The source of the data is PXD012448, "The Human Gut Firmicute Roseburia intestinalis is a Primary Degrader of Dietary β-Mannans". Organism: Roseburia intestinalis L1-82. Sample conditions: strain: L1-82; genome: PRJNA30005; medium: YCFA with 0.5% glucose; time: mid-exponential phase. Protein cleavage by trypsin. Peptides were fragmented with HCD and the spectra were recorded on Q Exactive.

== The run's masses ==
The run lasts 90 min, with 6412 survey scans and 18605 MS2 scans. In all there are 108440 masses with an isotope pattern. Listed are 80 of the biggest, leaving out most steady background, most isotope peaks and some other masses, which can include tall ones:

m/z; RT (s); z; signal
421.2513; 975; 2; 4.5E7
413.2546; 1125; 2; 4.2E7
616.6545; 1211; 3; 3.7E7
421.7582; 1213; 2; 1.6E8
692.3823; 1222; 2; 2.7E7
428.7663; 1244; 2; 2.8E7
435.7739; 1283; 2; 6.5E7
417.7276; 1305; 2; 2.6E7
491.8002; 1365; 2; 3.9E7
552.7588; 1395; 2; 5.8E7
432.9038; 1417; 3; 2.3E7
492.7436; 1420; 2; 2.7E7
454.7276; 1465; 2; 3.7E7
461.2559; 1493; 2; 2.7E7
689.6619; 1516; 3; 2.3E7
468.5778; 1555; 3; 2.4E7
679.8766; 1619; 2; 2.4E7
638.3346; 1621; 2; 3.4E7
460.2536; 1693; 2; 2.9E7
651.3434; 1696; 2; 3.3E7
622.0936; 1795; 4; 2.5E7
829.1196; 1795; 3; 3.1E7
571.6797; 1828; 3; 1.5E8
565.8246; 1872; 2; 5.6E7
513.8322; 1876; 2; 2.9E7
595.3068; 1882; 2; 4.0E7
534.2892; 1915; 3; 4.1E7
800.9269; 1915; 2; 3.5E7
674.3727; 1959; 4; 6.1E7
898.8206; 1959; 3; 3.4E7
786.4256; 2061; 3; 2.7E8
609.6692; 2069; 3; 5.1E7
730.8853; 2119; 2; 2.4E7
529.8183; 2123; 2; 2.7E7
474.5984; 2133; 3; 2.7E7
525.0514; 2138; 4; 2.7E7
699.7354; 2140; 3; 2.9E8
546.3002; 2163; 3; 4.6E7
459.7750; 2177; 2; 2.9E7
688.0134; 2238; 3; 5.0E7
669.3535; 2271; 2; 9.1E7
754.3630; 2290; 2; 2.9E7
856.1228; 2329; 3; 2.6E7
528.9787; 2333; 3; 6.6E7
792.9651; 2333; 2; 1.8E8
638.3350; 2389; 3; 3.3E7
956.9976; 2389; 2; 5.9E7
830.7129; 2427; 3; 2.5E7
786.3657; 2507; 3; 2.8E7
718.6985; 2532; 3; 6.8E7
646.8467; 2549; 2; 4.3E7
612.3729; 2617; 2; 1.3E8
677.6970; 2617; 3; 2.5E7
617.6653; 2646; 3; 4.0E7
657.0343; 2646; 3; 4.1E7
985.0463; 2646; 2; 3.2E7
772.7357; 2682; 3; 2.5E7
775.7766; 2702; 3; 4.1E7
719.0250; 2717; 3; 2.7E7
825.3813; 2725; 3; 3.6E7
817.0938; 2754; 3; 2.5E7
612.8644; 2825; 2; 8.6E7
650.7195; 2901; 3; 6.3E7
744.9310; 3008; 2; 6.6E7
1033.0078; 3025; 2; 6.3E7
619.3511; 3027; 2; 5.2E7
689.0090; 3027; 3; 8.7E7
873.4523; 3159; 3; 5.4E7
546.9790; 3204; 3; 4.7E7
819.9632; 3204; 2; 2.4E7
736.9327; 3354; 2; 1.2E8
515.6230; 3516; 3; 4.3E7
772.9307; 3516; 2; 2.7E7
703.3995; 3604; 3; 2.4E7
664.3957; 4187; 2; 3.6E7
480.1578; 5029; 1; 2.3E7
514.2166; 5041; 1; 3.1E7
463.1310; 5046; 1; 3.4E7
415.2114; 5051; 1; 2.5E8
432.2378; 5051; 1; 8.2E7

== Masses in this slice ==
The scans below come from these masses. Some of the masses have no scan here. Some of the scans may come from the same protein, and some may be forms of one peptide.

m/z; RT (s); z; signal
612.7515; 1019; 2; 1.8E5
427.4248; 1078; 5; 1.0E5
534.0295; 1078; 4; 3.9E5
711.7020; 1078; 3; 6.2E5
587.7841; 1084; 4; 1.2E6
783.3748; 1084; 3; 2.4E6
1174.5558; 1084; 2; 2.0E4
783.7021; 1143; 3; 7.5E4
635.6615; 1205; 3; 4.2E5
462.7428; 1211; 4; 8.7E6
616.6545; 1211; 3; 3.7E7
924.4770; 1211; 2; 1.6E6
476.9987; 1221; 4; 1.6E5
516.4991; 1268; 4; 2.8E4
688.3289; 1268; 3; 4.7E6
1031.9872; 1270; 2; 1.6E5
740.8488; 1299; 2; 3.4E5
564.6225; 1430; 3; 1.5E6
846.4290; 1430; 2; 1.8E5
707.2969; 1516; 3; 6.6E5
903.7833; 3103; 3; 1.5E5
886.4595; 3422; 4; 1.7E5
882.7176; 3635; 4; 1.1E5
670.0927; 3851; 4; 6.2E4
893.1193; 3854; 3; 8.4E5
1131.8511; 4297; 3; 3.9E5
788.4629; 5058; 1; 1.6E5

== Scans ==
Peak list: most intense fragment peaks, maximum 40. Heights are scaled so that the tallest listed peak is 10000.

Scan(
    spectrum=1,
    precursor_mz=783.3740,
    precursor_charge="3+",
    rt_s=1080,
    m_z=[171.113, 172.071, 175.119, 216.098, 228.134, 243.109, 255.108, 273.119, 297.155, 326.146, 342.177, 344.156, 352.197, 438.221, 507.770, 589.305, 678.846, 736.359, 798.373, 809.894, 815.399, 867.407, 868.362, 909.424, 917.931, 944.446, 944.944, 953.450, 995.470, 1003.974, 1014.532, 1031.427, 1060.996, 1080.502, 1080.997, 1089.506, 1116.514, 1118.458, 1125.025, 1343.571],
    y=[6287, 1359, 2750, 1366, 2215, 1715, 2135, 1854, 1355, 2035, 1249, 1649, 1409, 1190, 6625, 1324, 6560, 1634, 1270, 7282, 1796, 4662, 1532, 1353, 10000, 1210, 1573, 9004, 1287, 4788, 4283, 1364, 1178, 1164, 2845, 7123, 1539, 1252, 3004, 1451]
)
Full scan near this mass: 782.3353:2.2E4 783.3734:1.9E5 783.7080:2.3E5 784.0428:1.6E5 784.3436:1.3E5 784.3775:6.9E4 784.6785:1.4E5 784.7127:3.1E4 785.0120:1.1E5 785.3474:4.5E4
Candidate sequences:
#1 VAGNTATDFDNIDKAPEERER - 0.99
Explained peaks:
171.113 → b(2)
172.071 → GN internal
175.119 → y(1)
216.098 → NT internal
228.134 → b(3)
243.109 → AGN internal
255.108 → GNT-H2O internal
273.119 → GNT internal
342.177 → b(4)
344.156 → AGNT internal
507.770 → y(8)++
589.305 → y(4)
678.846 → y(11)++
736.359 → y(12)++
798.373 → y(6)-NH3
809.894 → y(13)++
815.399 → y(6)
867.407 → y(14)++
909.424 → y(15)-NH3++
917.931 → y(15)++
944.446 → y(16)-H2O++
944.944 → y(16)-H2O++ isotope
953.450 → y(16)++
995.470 → y(17)-NH3++
1003.974 → y(17)++
1014.532 → y(8)
1060.996 → y(18)++
1080.502 → y(19)-H2O++
1080.997 → y(19)-NH3++
1089.506 → y(19)++
1116.514 → y(20)-NH3++
1125.025 → y(20)++

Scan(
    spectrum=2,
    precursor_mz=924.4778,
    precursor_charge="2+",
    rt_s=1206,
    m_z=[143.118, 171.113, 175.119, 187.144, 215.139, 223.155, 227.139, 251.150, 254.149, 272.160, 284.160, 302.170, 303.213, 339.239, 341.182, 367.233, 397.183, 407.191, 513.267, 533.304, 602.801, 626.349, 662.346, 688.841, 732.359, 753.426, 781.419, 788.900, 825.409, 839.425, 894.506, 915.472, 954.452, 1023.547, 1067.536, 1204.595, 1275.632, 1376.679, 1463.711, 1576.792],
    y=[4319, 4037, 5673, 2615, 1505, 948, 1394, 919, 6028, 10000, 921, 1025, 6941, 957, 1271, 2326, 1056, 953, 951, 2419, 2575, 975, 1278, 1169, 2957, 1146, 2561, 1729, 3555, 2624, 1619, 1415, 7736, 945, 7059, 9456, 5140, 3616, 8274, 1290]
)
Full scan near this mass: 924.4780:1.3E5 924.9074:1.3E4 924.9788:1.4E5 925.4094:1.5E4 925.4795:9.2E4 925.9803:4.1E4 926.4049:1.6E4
Candidate sequences:
#1 GITISTAHIEYETEKR - 0.99
Explained peaks:
143.118 → a(2)
171.113 → b(2)
175.119 → y(1)
187.144 → IT-CO internal
215.139 → IT internal
223.155 → HI-CO internal
251.150 → HI internal
254.149 → b(3)-H2O
272.160 → b(3)
284.160 → TIS-H2O internal
302.170 → TIS internal
303.213 → y(2)
367.233 → b(4)-H2O
397.183 → STAH internal
533.304 → y(4)
602.801 → y(9)++
626.349 → b(7)-H2O
662.346 → y(5)
688.841 → y(11)++
732.359 → y(12)++
753.426 → a(8)
781.419 → b(8)
788.900 → y(13)++
825.409 → y(6)
839.425 → y(14)++
894.506 → b(9)
915.472 → precursor-H2O++
954.452 → y(7)
1023.547 → b(10)
1067.536 → y(8)
1204.595 → y(9)
1275.632 → y(10)
1376.679 → y(11)
1463.711 → y(12)
1576.792 → y(13)

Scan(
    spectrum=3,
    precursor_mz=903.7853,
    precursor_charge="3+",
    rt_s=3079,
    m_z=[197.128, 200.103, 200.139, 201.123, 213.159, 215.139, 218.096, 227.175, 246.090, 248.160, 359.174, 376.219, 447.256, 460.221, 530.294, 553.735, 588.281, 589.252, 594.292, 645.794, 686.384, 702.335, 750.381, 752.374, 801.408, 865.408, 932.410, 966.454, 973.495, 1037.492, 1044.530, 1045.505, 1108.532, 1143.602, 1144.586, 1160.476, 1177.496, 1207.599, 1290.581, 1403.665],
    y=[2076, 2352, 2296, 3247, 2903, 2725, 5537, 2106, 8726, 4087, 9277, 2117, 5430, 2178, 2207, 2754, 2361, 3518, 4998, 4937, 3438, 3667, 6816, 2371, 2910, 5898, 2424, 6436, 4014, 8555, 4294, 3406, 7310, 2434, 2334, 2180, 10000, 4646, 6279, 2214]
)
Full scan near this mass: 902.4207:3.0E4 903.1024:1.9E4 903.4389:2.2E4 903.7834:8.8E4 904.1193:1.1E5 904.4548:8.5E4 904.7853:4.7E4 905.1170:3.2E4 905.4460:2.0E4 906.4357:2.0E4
Candidate sequences:
#1 NMITGAAQM[+15.9949]DGAILVVAATDGVM[+15.9949]AQTK - 0.99
Explained peaks:
197.128 → IT-H2O internal
200.103 → AQ internal
213.159 → LV internal
215.139 → IT internal
218.096 → a(2)
227.175 → IL internal
246.090 → b(2)
248.160 → y(2)
359.174 → b(3)
376.219 → y(3)
447.256 → y(4)
460.221 → b(4)
530.294 → y(5)-CH4SO
588.281 → b(6)
594.292 → y(5)
686.384 → y(7)-CH4SO
750.381 → y(7)
801.408 → y(8)-CH4SO
865.408 → y(8)
966.454 → y(9)
973.495 → y(10)-CH4SO
1037.492 → y(10)
1044.530 → y(11)-CH4SO
1108.532 → y(11)
1143.602 → y(12)-CH4SO
1160.476 → b(12)-NH3
1177.496 → b(12)
1207.599 → y(12)
1290.581 → b(13)
1403.665 → b(14)

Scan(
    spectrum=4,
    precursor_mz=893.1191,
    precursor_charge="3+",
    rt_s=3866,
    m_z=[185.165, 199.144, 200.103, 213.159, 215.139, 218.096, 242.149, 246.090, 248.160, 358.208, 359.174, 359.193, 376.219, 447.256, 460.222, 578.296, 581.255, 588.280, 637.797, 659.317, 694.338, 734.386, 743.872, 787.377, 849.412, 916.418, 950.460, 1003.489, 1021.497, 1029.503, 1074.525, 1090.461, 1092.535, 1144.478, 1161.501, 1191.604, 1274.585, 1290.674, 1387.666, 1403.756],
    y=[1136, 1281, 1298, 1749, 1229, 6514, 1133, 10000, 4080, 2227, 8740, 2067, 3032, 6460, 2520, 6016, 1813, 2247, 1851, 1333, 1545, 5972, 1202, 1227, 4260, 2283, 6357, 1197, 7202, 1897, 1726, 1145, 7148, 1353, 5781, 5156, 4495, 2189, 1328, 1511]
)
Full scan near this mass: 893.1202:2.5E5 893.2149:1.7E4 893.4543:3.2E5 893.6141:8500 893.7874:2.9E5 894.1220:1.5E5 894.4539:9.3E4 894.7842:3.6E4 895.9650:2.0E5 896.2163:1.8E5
Compared with scan 3, the neutral mass is about 32.00 Da lighter. Shared peaks include scan 3's b(2), b(3), b(4), b(6), y(2), y(3) and y(4).
Candidate sequences:
#1 NMITGAAQMDGAILVVAATDGVMAQTK - 0.99
Explained peaks:
185.165 → LV-CO internal
199.144 → VV internal
200.103 → AQ internal
213.159 → LV internal
215.139 → IT internal
218.096 → a(2)
242.149 → GAI internal
246.090 → b(2)
248.160 → y(2)
358.208 → y(3)-H2O
359.174 → b(3)
359.193 → y(3)-NH3
376.219 → y(3)
447.256 → y(4)
460.222 → b(4)
578.296 → y(5)
588.280 → b(6)
659.317 → b(7)
734.386 → y(7)
787.377 → b(8)
849.412 → y(8)
950.460 → y(9)
1003.489 → y(10)-H2O
1021.497 → y(10)
1074.525 → y(11)-H2O
1090.461 → b(11)
1092.535 → y(11)
1144.478 → b(12)-NH3
1161.501 → b(12)
1191.604 → y(12)
1274.585 → b(13)
1290.674 → y(13)
1387.666 → b(14)
1403.756 → y(14)

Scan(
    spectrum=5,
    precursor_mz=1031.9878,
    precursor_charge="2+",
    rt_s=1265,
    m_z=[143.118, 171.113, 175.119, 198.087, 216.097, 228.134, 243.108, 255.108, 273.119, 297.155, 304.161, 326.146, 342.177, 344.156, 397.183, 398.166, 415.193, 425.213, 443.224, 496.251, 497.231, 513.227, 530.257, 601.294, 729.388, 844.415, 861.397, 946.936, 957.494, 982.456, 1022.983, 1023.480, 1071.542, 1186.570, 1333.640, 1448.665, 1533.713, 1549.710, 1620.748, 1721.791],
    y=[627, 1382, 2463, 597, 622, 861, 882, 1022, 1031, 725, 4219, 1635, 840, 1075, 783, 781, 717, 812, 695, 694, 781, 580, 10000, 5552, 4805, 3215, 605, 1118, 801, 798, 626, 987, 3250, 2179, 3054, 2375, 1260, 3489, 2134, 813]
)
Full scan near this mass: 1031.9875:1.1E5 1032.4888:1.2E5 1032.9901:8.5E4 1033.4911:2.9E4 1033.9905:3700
Against scan 1, the neutral mass is about 285.14 Da lighter. Shared peaks include scan 1's b(2), b(3), b(4) and y(1). Moved by the same mass, divided by the ion's charge: that scan's y(4) to 304.161 (y(2) here), y(6) to 530.257 (y(4) here), y(8) to 729.388 (y(6) here), y(17)++ to 861.397 (y(15)++ here), y(19)++ to 946.936 (y(17)++ here).
Candidate sequences:
#1 VAGNTATDFDNIDKAPEER - 0.99
Explained peaks:
143.118 → a(2)
171.113 → b(2)
175.119 → y(1)
198.087 → NT-H2O internal
216.097 → NT internal
228.134 → b(3)
243.108 → AGN internal
255.108 → GNT-H2O internal
273.119 → GNT internal
304.161 → y(2)
342.177 → b(4)
344.156 → AGNT internal
415.193 → y(3)-H2O
425.213 → b(5)-H2O
443.224 → b(5)
496.251 → b(6)-H2O
497.231 → b(6)-NH3
513.227 → y(4)-NH3
530.257 → y(4)
601.294 → y(5)
729.388 → y(6)
844.415 → y(7)
861.397 → y(15)++
946.936 → y(17)++
957.494 → y(8)
982.456 → y(18)++
1022.983 → precursor-H2O++
1023.480 → precursor-NH3++
1071.542 → y(9)
1186.570 → y(10)
1333.640 → y(11)
1448.665 → y(12)
1533.713 → b(15)
1549.710 → y(13)
1620.748 → y(14)
1721.791 → y(15)

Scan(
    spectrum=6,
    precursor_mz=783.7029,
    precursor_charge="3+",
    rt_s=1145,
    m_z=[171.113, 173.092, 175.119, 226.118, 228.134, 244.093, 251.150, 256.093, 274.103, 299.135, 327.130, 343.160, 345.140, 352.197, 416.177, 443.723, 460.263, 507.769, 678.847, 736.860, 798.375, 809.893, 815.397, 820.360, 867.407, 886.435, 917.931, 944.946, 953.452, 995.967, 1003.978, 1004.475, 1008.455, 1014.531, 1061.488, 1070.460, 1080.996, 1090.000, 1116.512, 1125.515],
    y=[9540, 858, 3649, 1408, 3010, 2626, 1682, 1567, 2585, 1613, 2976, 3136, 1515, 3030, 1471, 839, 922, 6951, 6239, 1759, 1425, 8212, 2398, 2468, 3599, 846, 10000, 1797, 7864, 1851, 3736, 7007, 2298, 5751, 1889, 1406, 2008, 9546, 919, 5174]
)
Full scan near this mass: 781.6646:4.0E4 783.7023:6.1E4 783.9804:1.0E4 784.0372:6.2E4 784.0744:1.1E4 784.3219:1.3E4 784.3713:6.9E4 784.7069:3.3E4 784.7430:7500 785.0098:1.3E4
Against scan 1, this peptide measures about 0.99 Da heavier. The peaks in common include scan 1's y(8), y(8)++, y(11)++, y(13)++, y(14)++, y(15)++, y(16)++ and y(17)++. Moved by the same mass, divided by the ion's charge: that scan's b(4) to 343.160, y(18)++ to 1061.488, y(19)++ to 1090.000, y(20)++ to 1125.515.
Candidate sequences:
#1 VAGN[+0.9840]TATDFDNIDKAPEERER - 0.99
Explained peaks:
171.113 → b(2)
173.092 → TA internal
175.119 → y(1)
228.134 → b(3)
244.093 → AGN[+0.9840] internal
256.093 → GN[+0.9840]T-H2O internal
274.103 → GN[+0.9840]T internal
343.160 → b(4)
345.140 → AGN[+0.9840]T internal
443.723 → y(7)++
460.263 → y(3)
507.769 → y(8)++
678.847 → y(11)++
798.375 → y(6)-NH3
809.893 → y(13)++
815.397 → y(6)
867.407 → y(14)++
886.435 → y(7)
917.931 → y(15)++
953.452 → y(16)++
1003.978 → y(17)++
1004.475 → y(17)++ isotope
1014.531 → y(8)
1061.488 → y(18)++
1080.996 → y(19)-H2O++
1090.000 → y(19)++
1116.512 → y(20)-H2O++
1125.515 → y(20)++

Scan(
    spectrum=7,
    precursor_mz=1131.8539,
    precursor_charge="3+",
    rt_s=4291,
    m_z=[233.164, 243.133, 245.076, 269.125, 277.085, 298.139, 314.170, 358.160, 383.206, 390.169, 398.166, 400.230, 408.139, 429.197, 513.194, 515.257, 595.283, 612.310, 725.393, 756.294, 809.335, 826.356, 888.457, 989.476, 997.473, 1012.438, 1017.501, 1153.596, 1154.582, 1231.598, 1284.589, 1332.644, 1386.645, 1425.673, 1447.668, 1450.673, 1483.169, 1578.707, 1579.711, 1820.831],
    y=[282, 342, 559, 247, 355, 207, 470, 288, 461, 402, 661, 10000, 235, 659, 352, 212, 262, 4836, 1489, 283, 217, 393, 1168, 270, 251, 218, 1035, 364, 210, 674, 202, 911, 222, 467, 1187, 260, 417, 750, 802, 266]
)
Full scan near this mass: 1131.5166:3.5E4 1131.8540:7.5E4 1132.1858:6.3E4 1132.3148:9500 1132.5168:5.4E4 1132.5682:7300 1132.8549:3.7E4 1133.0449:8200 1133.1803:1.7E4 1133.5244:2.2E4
Candidate sequences:
#1 ALEDPNGEWGDKIM[+15.9949]ELMDTVDEYIPDPQR picked at isotope +1 - 0.98
Explained peaks:
243.133 → LE internal
245.076 → ED internal
269.125 → PNG internal
277.085 → M[+15.9949]E internal
314.170 → b(3)
358.160 → LED internal
383.206 → y(3)-NH3
390.169 → IM[+15.9949]E internal
398.166 → PNGE internal
400.230 → y(3)
408.139 → DEY internal
429.197 → b(4)
515.257 → y(4)
595.283 → y(5)-NH3
612.310 → y(5)
725.393 → y(6)
809.335 → b(8)-NH3
826.356 → b(8)
888.457 → y(7)
1012.438 → b(9)
1017.501 → y(8)
1231.598 → y(10)
1332.644 → y(11)
1425.673 → b(13)
1447.668 → y(12)
1578.707 → y(13)
1579.711 → y(13) isotope
1820.831 → y(15)

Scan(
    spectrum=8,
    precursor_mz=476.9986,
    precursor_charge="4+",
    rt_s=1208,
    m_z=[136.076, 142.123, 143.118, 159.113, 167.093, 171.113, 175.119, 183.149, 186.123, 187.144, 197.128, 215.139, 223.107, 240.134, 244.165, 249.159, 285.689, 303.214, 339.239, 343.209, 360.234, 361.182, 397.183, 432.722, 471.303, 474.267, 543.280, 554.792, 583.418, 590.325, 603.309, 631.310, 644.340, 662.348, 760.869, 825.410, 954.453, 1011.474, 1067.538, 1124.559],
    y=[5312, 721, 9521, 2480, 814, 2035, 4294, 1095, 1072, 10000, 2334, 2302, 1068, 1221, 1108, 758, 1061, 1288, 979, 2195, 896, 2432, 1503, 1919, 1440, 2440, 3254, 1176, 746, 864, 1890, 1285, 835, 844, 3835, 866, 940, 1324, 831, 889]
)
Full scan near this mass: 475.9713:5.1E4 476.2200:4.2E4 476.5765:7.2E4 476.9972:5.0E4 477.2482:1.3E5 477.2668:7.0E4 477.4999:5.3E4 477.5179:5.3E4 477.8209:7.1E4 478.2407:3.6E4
Candidate sequences:
#1 GITISTAH[+57.0215]IEYETEKR - 0.50
#2 GITISTAHIE[+57.0215]YETEKR - 0.20
The fragments leave the site open.
Explained peaks (top candidate):
136.076 → immonium Y
143.118 → a(2)
171.113 → b(2)
175.119 → y(1)
187.144 → IT-CO internal
197.128 → IT-H2O internal
215.139 → IT internal
244.165 → a(3)
303.214 → y(2)
631.310 → y(9)++
644.340 → y(5)-H2O
662.348 → y(5)
760.869 → y(12)++
825.410 → y(6)
954.453 → y(7)
1067.538 → y(8)

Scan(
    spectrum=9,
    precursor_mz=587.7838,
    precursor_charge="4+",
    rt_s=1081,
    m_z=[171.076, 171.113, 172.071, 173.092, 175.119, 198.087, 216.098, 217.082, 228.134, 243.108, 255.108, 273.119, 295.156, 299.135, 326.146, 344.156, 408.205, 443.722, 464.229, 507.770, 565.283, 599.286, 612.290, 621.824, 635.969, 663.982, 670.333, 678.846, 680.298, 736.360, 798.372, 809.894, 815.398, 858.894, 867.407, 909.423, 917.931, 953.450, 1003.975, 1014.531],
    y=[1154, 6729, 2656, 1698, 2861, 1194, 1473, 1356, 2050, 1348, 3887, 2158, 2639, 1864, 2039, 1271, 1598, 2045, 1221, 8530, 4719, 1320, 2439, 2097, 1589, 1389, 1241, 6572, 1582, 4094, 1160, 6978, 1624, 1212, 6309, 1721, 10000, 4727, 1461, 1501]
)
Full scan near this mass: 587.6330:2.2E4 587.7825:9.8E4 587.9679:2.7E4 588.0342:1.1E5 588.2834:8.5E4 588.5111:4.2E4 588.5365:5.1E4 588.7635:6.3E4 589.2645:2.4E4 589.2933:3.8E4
The same neutral mass as scan 1, at another charge and at about the same time. Recurring here: scan 1's y(8)++, y(11)++, y(12)++, y(13)++, y(14)++, y(15)++, y(16)++ and y(17)++.
Candidate sequences:
#1 VAGNTATDFDNIDKAPEERER - 0.99
Explained peaks:
171.113 → b(2)
172.071 → GN internal
173.092 → TA internal
175.119 → y(1)
198.087 → NT-H2O internal
216.098 → NT internal
217.082 → TD internal
228.134 → b(3)
243.108 → AGN internal
255.108 → GNT-H2O internal
273.119 → GNT internal
295.156 → y(4)++
344.156 → AGNT internal
408.205 → y(6)++
443.722 → y(7)++
507.770 → y(8)++
565.283 → y(9)++
612.290 → y(15)+++
621.824 → y(10)++
635.969 → y(16)+++
670.333 → y(11)-NH3++
678.846 → y(11)++
736.360 → y(12)++
798.372 → y(6)-NH3
809.894 → y(13)++
815.398 → y(6)
858.894 → y(14)-NH3++
867.407 → y(14)++
909.423 → y(15)-NH3++
917.931 → y(15)++
953.450 → y(16)++
1003.975 → y(17)++
1014.531 → y(8)

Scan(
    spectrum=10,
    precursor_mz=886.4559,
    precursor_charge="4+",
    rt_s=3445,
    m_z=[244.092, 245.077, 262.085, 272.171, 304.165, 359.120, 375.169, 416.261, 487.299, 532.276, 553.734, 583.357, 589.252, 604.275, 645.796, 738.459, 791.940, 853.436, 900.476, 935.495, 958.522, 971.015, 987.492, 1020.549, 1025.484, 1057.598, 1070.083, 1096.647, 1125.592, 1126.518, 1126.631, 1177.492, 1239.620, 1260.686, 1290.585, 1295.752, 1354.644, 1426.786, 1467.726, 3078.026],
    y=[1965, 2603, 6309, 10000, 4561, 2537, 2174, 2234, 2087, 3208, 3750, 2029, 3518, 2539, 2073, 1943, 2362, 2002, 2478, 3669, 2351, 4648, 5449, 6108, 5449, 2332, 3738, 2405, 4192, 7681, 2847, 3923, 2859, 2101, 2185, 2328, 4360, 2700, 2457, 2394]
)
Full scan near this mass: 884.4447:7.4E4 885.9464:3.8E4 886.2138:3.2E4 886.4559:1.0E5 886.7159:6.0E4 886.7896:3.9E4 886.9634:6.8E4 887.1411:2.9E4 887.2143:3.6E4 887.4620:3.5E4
Candidate sequences:
#1 NM[+15.9949]ITGAAQMDGAILVVAATDGVMAQTKEHILLSR picked at isotope +1 - 0.90
Explained peaks:
244.092 → DGA internal
262.085 → b(2)
375.169 → b(3)
604.275 → b(6)
738.459 → y(6)
791.940 → y(14)++
935.495 → y(17)++
971.015 → y(18)++
1020.549 → y(19)++
1070.083 → y(20)++
1096.647 → y(9)
1126.631 → y(21)++
1177.492 → b(12)
1290.585 → b(13)
1295.752 → y(11)
1426.786 → y(12)

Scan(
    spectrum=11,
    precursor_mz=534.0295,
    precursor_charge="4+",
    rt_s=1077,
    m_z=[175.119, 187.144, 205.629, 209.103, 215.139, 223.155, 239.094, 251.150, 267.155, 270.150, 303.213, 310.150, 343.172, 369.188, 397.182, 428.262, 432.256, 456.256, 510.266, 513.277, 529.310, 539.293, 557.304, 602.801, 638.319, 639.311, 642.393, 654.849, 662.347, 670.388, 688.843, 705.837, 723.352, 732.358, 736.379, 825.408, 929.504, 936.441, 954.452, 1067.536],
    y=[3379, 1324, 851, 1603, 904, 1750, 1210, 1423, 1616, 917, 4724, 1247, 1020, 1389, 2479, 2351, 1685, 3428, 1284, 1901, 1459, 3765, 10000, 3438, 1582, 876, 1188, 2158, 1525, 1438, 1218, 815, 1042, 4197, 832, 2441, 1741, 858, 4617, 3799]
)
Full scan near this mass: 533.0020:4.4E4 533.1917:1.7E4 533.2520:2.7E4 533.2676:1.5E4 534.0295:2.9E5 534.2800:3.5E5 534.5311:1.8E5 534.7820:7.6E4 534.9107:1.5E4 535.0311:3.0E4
Against scan 2, this peptide measures about 285.15 Da heavier. Recurring here: that scan's y(2), y(5), y(6), y(7), y(8), y(9)++, y(11)++ and y(12)++. Moved by the same mass: that scan's b(2) to 456.256 (b(4) here), b(3) to 557.304 (b(5) here).
Candidate sequences:
#1 ERGITISTAHIEYETEKR - 0.99
Explained peaks:
175.119 → y(1)
187.144 → IT-CO internal
209.103 → AH internal
215.139 → IT internal
223.155 → HI-CO internal
251.150 → HI internal
267.155 → y(4)++
270.150 → b(5)-H2O++
303.213 → y(2)
310.150 → TAH internal
343.172 → b(3)
397.182 → STAH internal
428.262 → a(4)
432.256 → y(3)
456.256 → b(4)
529.310 → a(5)
539.293 → b(5)-H2O
557.304 → b(5)
602.801 → y(9)++
638.319 → y(10)++
642.393 → a(6)
654.849 → b(12)++
662.347 → y(5)
670.388 → b(6)
688.843 → y(11)++
723.352 → y(12)-H2O++
732.358 → y(12)++
736.379 → b(13)++
825.408 → y(6)
929.504 → b(9)
936.441 → y(7)-H2O
954.452 → y(7)
1067.536 → y(8)

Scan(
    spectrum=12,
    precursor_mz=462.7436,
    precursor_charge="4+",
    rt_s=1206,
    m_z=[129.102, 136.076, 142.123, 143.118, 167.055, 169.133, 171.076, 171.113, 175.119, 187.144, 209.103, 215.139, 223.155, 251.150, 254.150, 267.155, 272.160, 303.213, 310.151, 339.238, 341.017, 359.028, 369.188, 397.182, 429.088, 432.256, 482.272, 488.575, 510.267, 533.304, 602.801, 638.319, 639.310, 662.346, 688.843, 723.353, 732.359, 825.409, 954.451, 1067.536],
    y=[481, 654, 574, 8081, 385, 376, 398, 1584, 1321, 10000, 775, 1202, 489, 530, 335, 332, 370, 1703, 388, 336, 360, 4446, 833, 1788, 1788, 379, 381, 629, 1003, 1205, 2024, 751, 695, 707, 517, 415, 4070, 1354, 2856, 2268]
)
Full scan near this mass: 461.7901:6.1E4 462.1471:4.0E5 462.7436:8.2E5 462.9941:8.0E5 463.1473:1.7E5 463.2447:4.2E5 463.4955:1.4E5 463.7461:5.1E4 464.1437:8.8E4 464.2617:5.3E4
The same neutral mass as scan 2, at another charge and at about the same time. Recurring here: scan 2's y(4), y(5), y(6), y(7), y(8), y(9)++, y(11)++ and y(12)++.
Candidate sequences:
#1 GITISTAHIEYETEKR - 0.99
Explained peaks:
136.076 → immonium Y
143.118 → a(2)
171.113 → b(2)
175.119 → y(1)
187.144 → IT-CO internal
209.103 → AH internal
215.139 → IT internal
223.155 → HI-CO internal
251.150 → HI internal
254.150 → b(3)-H2O
267.155 → y(4)++
272.160 → b(3)
303.213 → y(2)
310.151 → TAH internal
397.182 → STAH internal
432.256 → y(3)
488.575 → y(12)+++
533.304 → y(4)
602.801 → y(9)++
638.319 → y(10)++
662.346 → y(5)
688.843 → y(11)++
723.353 → y(12)-H2O++
732.359 → y(12)++
825.409 → y(6)
954.451 → y(7)
1067.536 → y(8)

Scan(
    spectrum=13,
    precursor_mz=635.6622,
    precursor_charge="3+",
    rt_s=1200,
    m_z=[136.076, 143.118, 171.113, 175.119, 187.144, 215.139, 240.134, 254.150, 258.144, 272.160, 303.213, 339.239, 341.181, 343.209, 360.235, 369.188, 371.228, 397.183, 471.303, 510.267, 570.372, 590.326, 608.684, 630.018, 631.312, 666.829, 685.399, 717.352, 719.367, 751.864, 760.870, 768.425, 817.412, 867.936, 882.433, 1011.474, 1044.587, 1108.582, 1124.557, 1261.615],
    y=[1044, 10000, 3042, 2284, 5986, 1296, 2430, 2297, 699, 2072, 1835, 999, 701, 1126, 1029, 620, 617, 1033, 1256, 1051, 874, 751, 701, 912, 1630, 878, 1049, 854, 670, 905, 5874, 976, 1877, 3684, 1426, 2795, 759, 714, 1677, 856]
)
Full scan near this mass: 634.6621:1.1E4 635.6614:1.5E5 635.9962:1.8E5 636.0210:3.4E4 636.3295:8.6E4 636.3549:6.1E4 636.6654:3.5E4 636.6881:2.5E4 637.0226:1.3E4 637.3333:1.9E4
Compared with scan 12, the neutral mass is about 57.02 Da heavier. Recurring here: that scan's b(2), b(3) and y(1). Shifted by that mass: scan 12's y(2) to 360.235, y(4) to 590.326, y(5) to 719.367, y(6) to 882.433, y(7) to 1011.474.
Candidate sequences:
#1 GITISTAHIEYETEK[+57.0215]R - 0.70
Explained peaks:
136.076 → immonium Y
143.118 → a(2)
171.113 → b(2)
175.119 → y(1)
187.144 → IT-CO internal
215.139 → IT internal
254.150 → b(3)-H2O
272.160 → b(3)
343.209 → y(2)-NH3
360.235 → y(2)
397.183 → STAH internal
590.326 → y(4)
631.312 → y(9)++
666.829 → y(10)++
717.352 → y(11)++
719.367 → y(5)
751.864 → y(12)-H2O++
760.870 → y(12)++
817.412 → y(13)++
867.936 → y(14)++
882.433 → y(6)
1011.474 → y(7)
1124.557 → y(8)
1261.615 → y(9)

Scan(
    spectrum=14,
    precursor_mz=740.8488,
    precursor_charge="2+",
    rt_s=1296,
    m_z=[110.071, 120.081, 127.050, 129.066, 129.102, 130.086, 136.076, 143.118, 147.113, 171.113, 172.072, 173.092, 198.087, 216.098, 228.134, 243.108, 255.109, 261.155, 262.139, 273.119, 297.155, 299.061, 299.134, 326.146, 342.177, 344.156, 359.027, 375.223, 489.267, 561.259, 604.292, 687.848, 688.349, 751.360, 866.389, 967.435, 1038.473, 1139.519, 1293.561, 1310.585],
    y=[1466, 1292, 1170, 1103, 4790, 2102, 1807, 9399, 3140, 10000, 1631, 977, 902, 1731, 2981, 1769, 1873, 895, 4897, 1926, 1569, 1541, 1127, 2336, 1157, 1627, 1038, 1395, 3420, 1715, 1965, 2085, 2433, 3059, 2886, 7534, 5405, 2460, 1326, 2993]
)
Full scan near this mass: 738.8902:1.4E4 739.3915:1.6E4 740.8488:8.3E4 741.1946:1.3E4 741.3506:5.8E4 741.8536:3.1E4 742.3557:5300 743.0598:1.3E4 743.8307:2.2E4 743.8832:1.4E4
Relative to scan 5, the neutral mass is about 582.28 Da lighter. Recurring here: scan 5's b(2), b(3) and b(4). Shifted by that mass: that scan's y(6) to 147.113 (y(1) here), y(7) to 262.139 (y(2) here), y(8) to 375.223 (y(3) here), y(9) to 489.267 (y(4) here), y(10) to 604.292 (y(5) here).
Candidate sequences:
#1 VAGNTATDFDNIDK - 0.99
Explained peaks:
120.081 → immonium F
129.066 → AG internal
129.102 → y(1)-H2O
130.086 → y(1)-NH3
143.118 → a(2)
147.113 → y(1)
171.113 → b(2)
172.072 → GN internal
173.092 → TA internal
198.087 → NT-H2O internal
216.098 → NT internal
228.134 → b(3)
243.108 → AGN internal
255.109 → GNT-H2O internal
262.139 → y(2)
273.119 → GNT internal
342.177 → b(4)
344.156 → AGNT internal
375.223 → y(3)
489.267 → y(4)
561.259 → y(10)-H2O++
604.292 → y(5)
751.360 → y(6)
866.389 → y(7)
967.435 → y(8)
1038.473 → y(9)
1139.519 → y(10)
1293.561 → y(12)-NH3
1310.585 → y(12)

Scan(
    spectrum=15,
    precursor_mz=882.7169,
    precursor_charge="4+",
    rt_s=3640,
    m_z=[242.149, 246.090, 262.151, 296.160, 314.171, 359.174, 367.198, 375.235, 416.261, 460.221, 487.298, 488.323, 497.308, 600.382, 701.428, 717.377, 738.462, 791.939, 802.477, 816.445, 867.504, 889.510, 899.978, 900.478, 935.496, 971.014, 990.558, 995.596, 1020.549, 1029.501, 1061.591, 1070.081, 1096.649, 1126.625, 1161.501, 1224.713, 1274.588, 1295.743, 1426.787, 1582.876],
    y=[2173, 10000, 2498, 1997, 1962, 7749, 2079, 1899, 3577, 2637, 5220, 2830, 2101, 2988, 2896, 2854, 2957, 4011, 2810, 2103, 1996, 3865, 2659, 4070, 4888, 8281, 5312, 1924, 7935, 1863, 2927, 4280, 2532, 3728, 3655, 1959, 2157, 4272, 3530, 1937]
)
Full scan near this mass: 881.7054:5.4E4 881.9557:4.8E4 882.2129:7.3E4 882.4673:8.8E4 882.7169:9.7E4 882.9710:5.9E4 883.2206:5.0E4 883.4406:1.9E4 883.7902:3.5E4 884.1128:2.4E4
Candidate sequences:
#1 NMITGAAQMDGAILVVAATDGVMAQTKEHILLSR picked at isotope +2 - 0.99
Explained peaks:
242.149 → GAI internal
246.090 → b(2)
262.151 → y(2)
359.174 → b(3)
375.235 → y(3)
460.221 → b(4)
488.323 → y(4)
738.462 → y(6)
791.939 → y(14)++
867.504 → y(7)
899.978 → y(16)++
900.478 → y(16)++ isotope
935.496 → y(17)++
971.014 → y(18)++
995.596 → y(8)
1020.549 → y(19)++
1070.081 → y(20)++
1096.649 → y(9)
1126.625 → y(21)++
1161.501 → b(12)
1224.713 → y(10)
1274.588 → b(13)
1295.743 → y(11)
1426.787 → y(12)
1582.876 → y(14)

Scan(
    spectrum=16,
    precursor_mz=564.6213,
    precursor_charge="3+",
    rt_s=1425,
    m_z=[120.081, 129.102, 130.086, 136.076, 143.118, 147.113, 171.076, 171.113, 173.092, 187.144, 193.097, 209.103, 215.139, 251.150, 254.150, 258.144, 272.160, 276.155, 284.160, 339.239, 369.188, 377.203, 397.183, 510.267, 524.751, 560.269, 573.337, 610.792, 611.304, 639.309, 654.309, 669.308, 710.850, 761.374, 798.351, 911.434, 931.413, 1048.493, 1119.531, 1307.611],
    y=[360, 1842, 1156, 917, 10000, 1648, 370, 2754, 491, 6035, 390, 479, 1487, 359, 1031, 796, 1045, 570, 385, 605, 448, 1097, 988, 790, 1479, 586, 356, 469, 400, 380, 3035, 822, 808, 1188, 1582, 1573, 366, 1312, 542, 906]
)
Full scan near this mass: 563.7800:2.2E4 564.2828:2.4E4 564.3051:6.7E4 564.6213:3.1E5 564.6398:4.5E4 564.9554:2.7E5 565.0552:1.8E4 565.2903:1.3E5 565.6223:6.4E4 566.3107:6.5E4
Against scan 2, this peptide measures about 156.10 Da lighter. Recurring here: scan 2's b(2) and b(3). Moved by the same mass: that scan's y(2) to 147.113 (y(1) here), y(4) to 377.203 (y(3) here), y(6) to 669.308 (y(5) here), y(7) to 798.351 (y(6) here), y(8) to 911.434 (y(7) here).
Candidate sequences:
#1 GITISTAHIEYETEK - 0.99
Explained peaks:
129.102 → y(1)-H2O
130.086 → y(1)-NH3
136.076 → immonium Y
143.118 → a(2)
147.113 → y(1)
171.113 → b(2)
173.092 → TA internal
187.144 → IT-CO internal
209.103 → AH internal
215.139 → IT internal
251.150 → HI internal
254.150 → b(3)-H2O
258.144 → y(2)-H2O
272.160 → b(3)
276.155 → y(2)
377.203 → y(3)
397.183 → STAH internal
524.751 → y(8)++
560.269 → y(9)++
610.792 → y(10)++
654.309 → y(11)++
669.308 → y(5)
710.850 → y(12)++
761.374 → y(13)++
798.351 → y(6)
911.434 → y(7)
1048.493 → y(8)
1119.531 → y(9)
1307.611 → y(11)

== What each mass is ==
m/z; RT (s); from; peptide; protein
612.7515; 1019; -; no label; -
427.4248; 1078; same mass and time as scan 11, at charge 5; ERGITISTAHIEYETEKR; tuf
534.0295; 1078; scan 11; ERGITISTAHIEYETEKR; tuf
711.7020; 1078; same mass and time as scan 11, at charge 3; ERGITISTAHIEYETEKR; tuf
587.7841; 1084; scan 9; VAGNTATDFDNIDKAPEERER; tuf
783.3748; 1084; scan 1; VAGNTATDFDNIDKAPEERER; tuf
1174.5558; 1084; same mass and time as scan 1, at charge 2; VAGNTATDFDNIDKAPEERER; tuf
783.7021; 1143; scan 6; VAGN[+0.9840]TATDFDNIDKAPEERER; tuf
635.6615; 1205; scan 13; GITISTAHIEYETEK[+57.0215]R (uncertain); tuf, if the peptide is right
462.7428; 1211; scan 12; GITISTAHIEYETEKR; tuf
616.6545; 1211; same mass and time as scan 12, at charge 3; GITISTAHIEYETEKR; tuf
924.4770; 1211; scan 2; GITISTAHIEYETEKR; tuf
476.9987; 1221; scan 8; GITISTAH[+57.0215]IEYETEKR (only a guess); tuf, if the peptide is right
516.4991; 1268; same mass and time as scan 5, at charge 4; VAGNTATDFDNIDKAPEER; tuf
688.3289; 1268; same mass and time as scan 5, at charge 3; VAGNTATDFDNIDKAPEER; tuf
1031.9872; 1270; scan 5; VAGNTATDFDNIDKAPEER; tuf
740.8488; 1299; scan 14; VAGNTATDFDNIDK; tuf
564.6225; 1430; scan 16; GITISTAHIEYETEK; tuf
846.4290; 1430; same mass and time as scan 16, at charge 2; GITISTAHIEYETEK; tuf
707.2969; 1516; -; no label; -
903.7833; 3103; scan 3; NMITGAAQM[+15.9949]DGAILVVAATDGVM[+15.9949]AQTK; tuf
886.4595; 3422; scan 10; NM[+15.9949]ITGAAQMDGAILVVAATDGVMAQTKEHILLSR picked at isotope +1; tuf
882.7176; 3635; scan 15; NMITGAAQMDGAILVVAATDGVMAQTKEHILLSR picked at isotope +2; tuf
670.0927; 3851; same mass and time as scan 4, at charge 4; NMITGAAQMDGAILVVAATDGVMAQTK; tuf
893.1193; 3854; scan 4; NMITGAAQMDGAILVVAATDGVMAQTK; tuf
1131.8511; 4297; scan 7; ALEDPNGEWGDKIM[+15.9949]ELMDTVDEYIPDPQR picked at isotope +1; tuf
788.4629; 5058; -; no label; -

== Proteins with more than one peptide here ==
- Scans 1, 2, 3, 4, 5, 6, 7, 9, 10, 11, 12, 14, 15 and 16: 9 peptides of Elongation factor Tu (tuf, C7GG86). These scans cover residues 40-76, 92-125 and 177-205 of its 395 residues. Scans 8 and 13 may belong here too.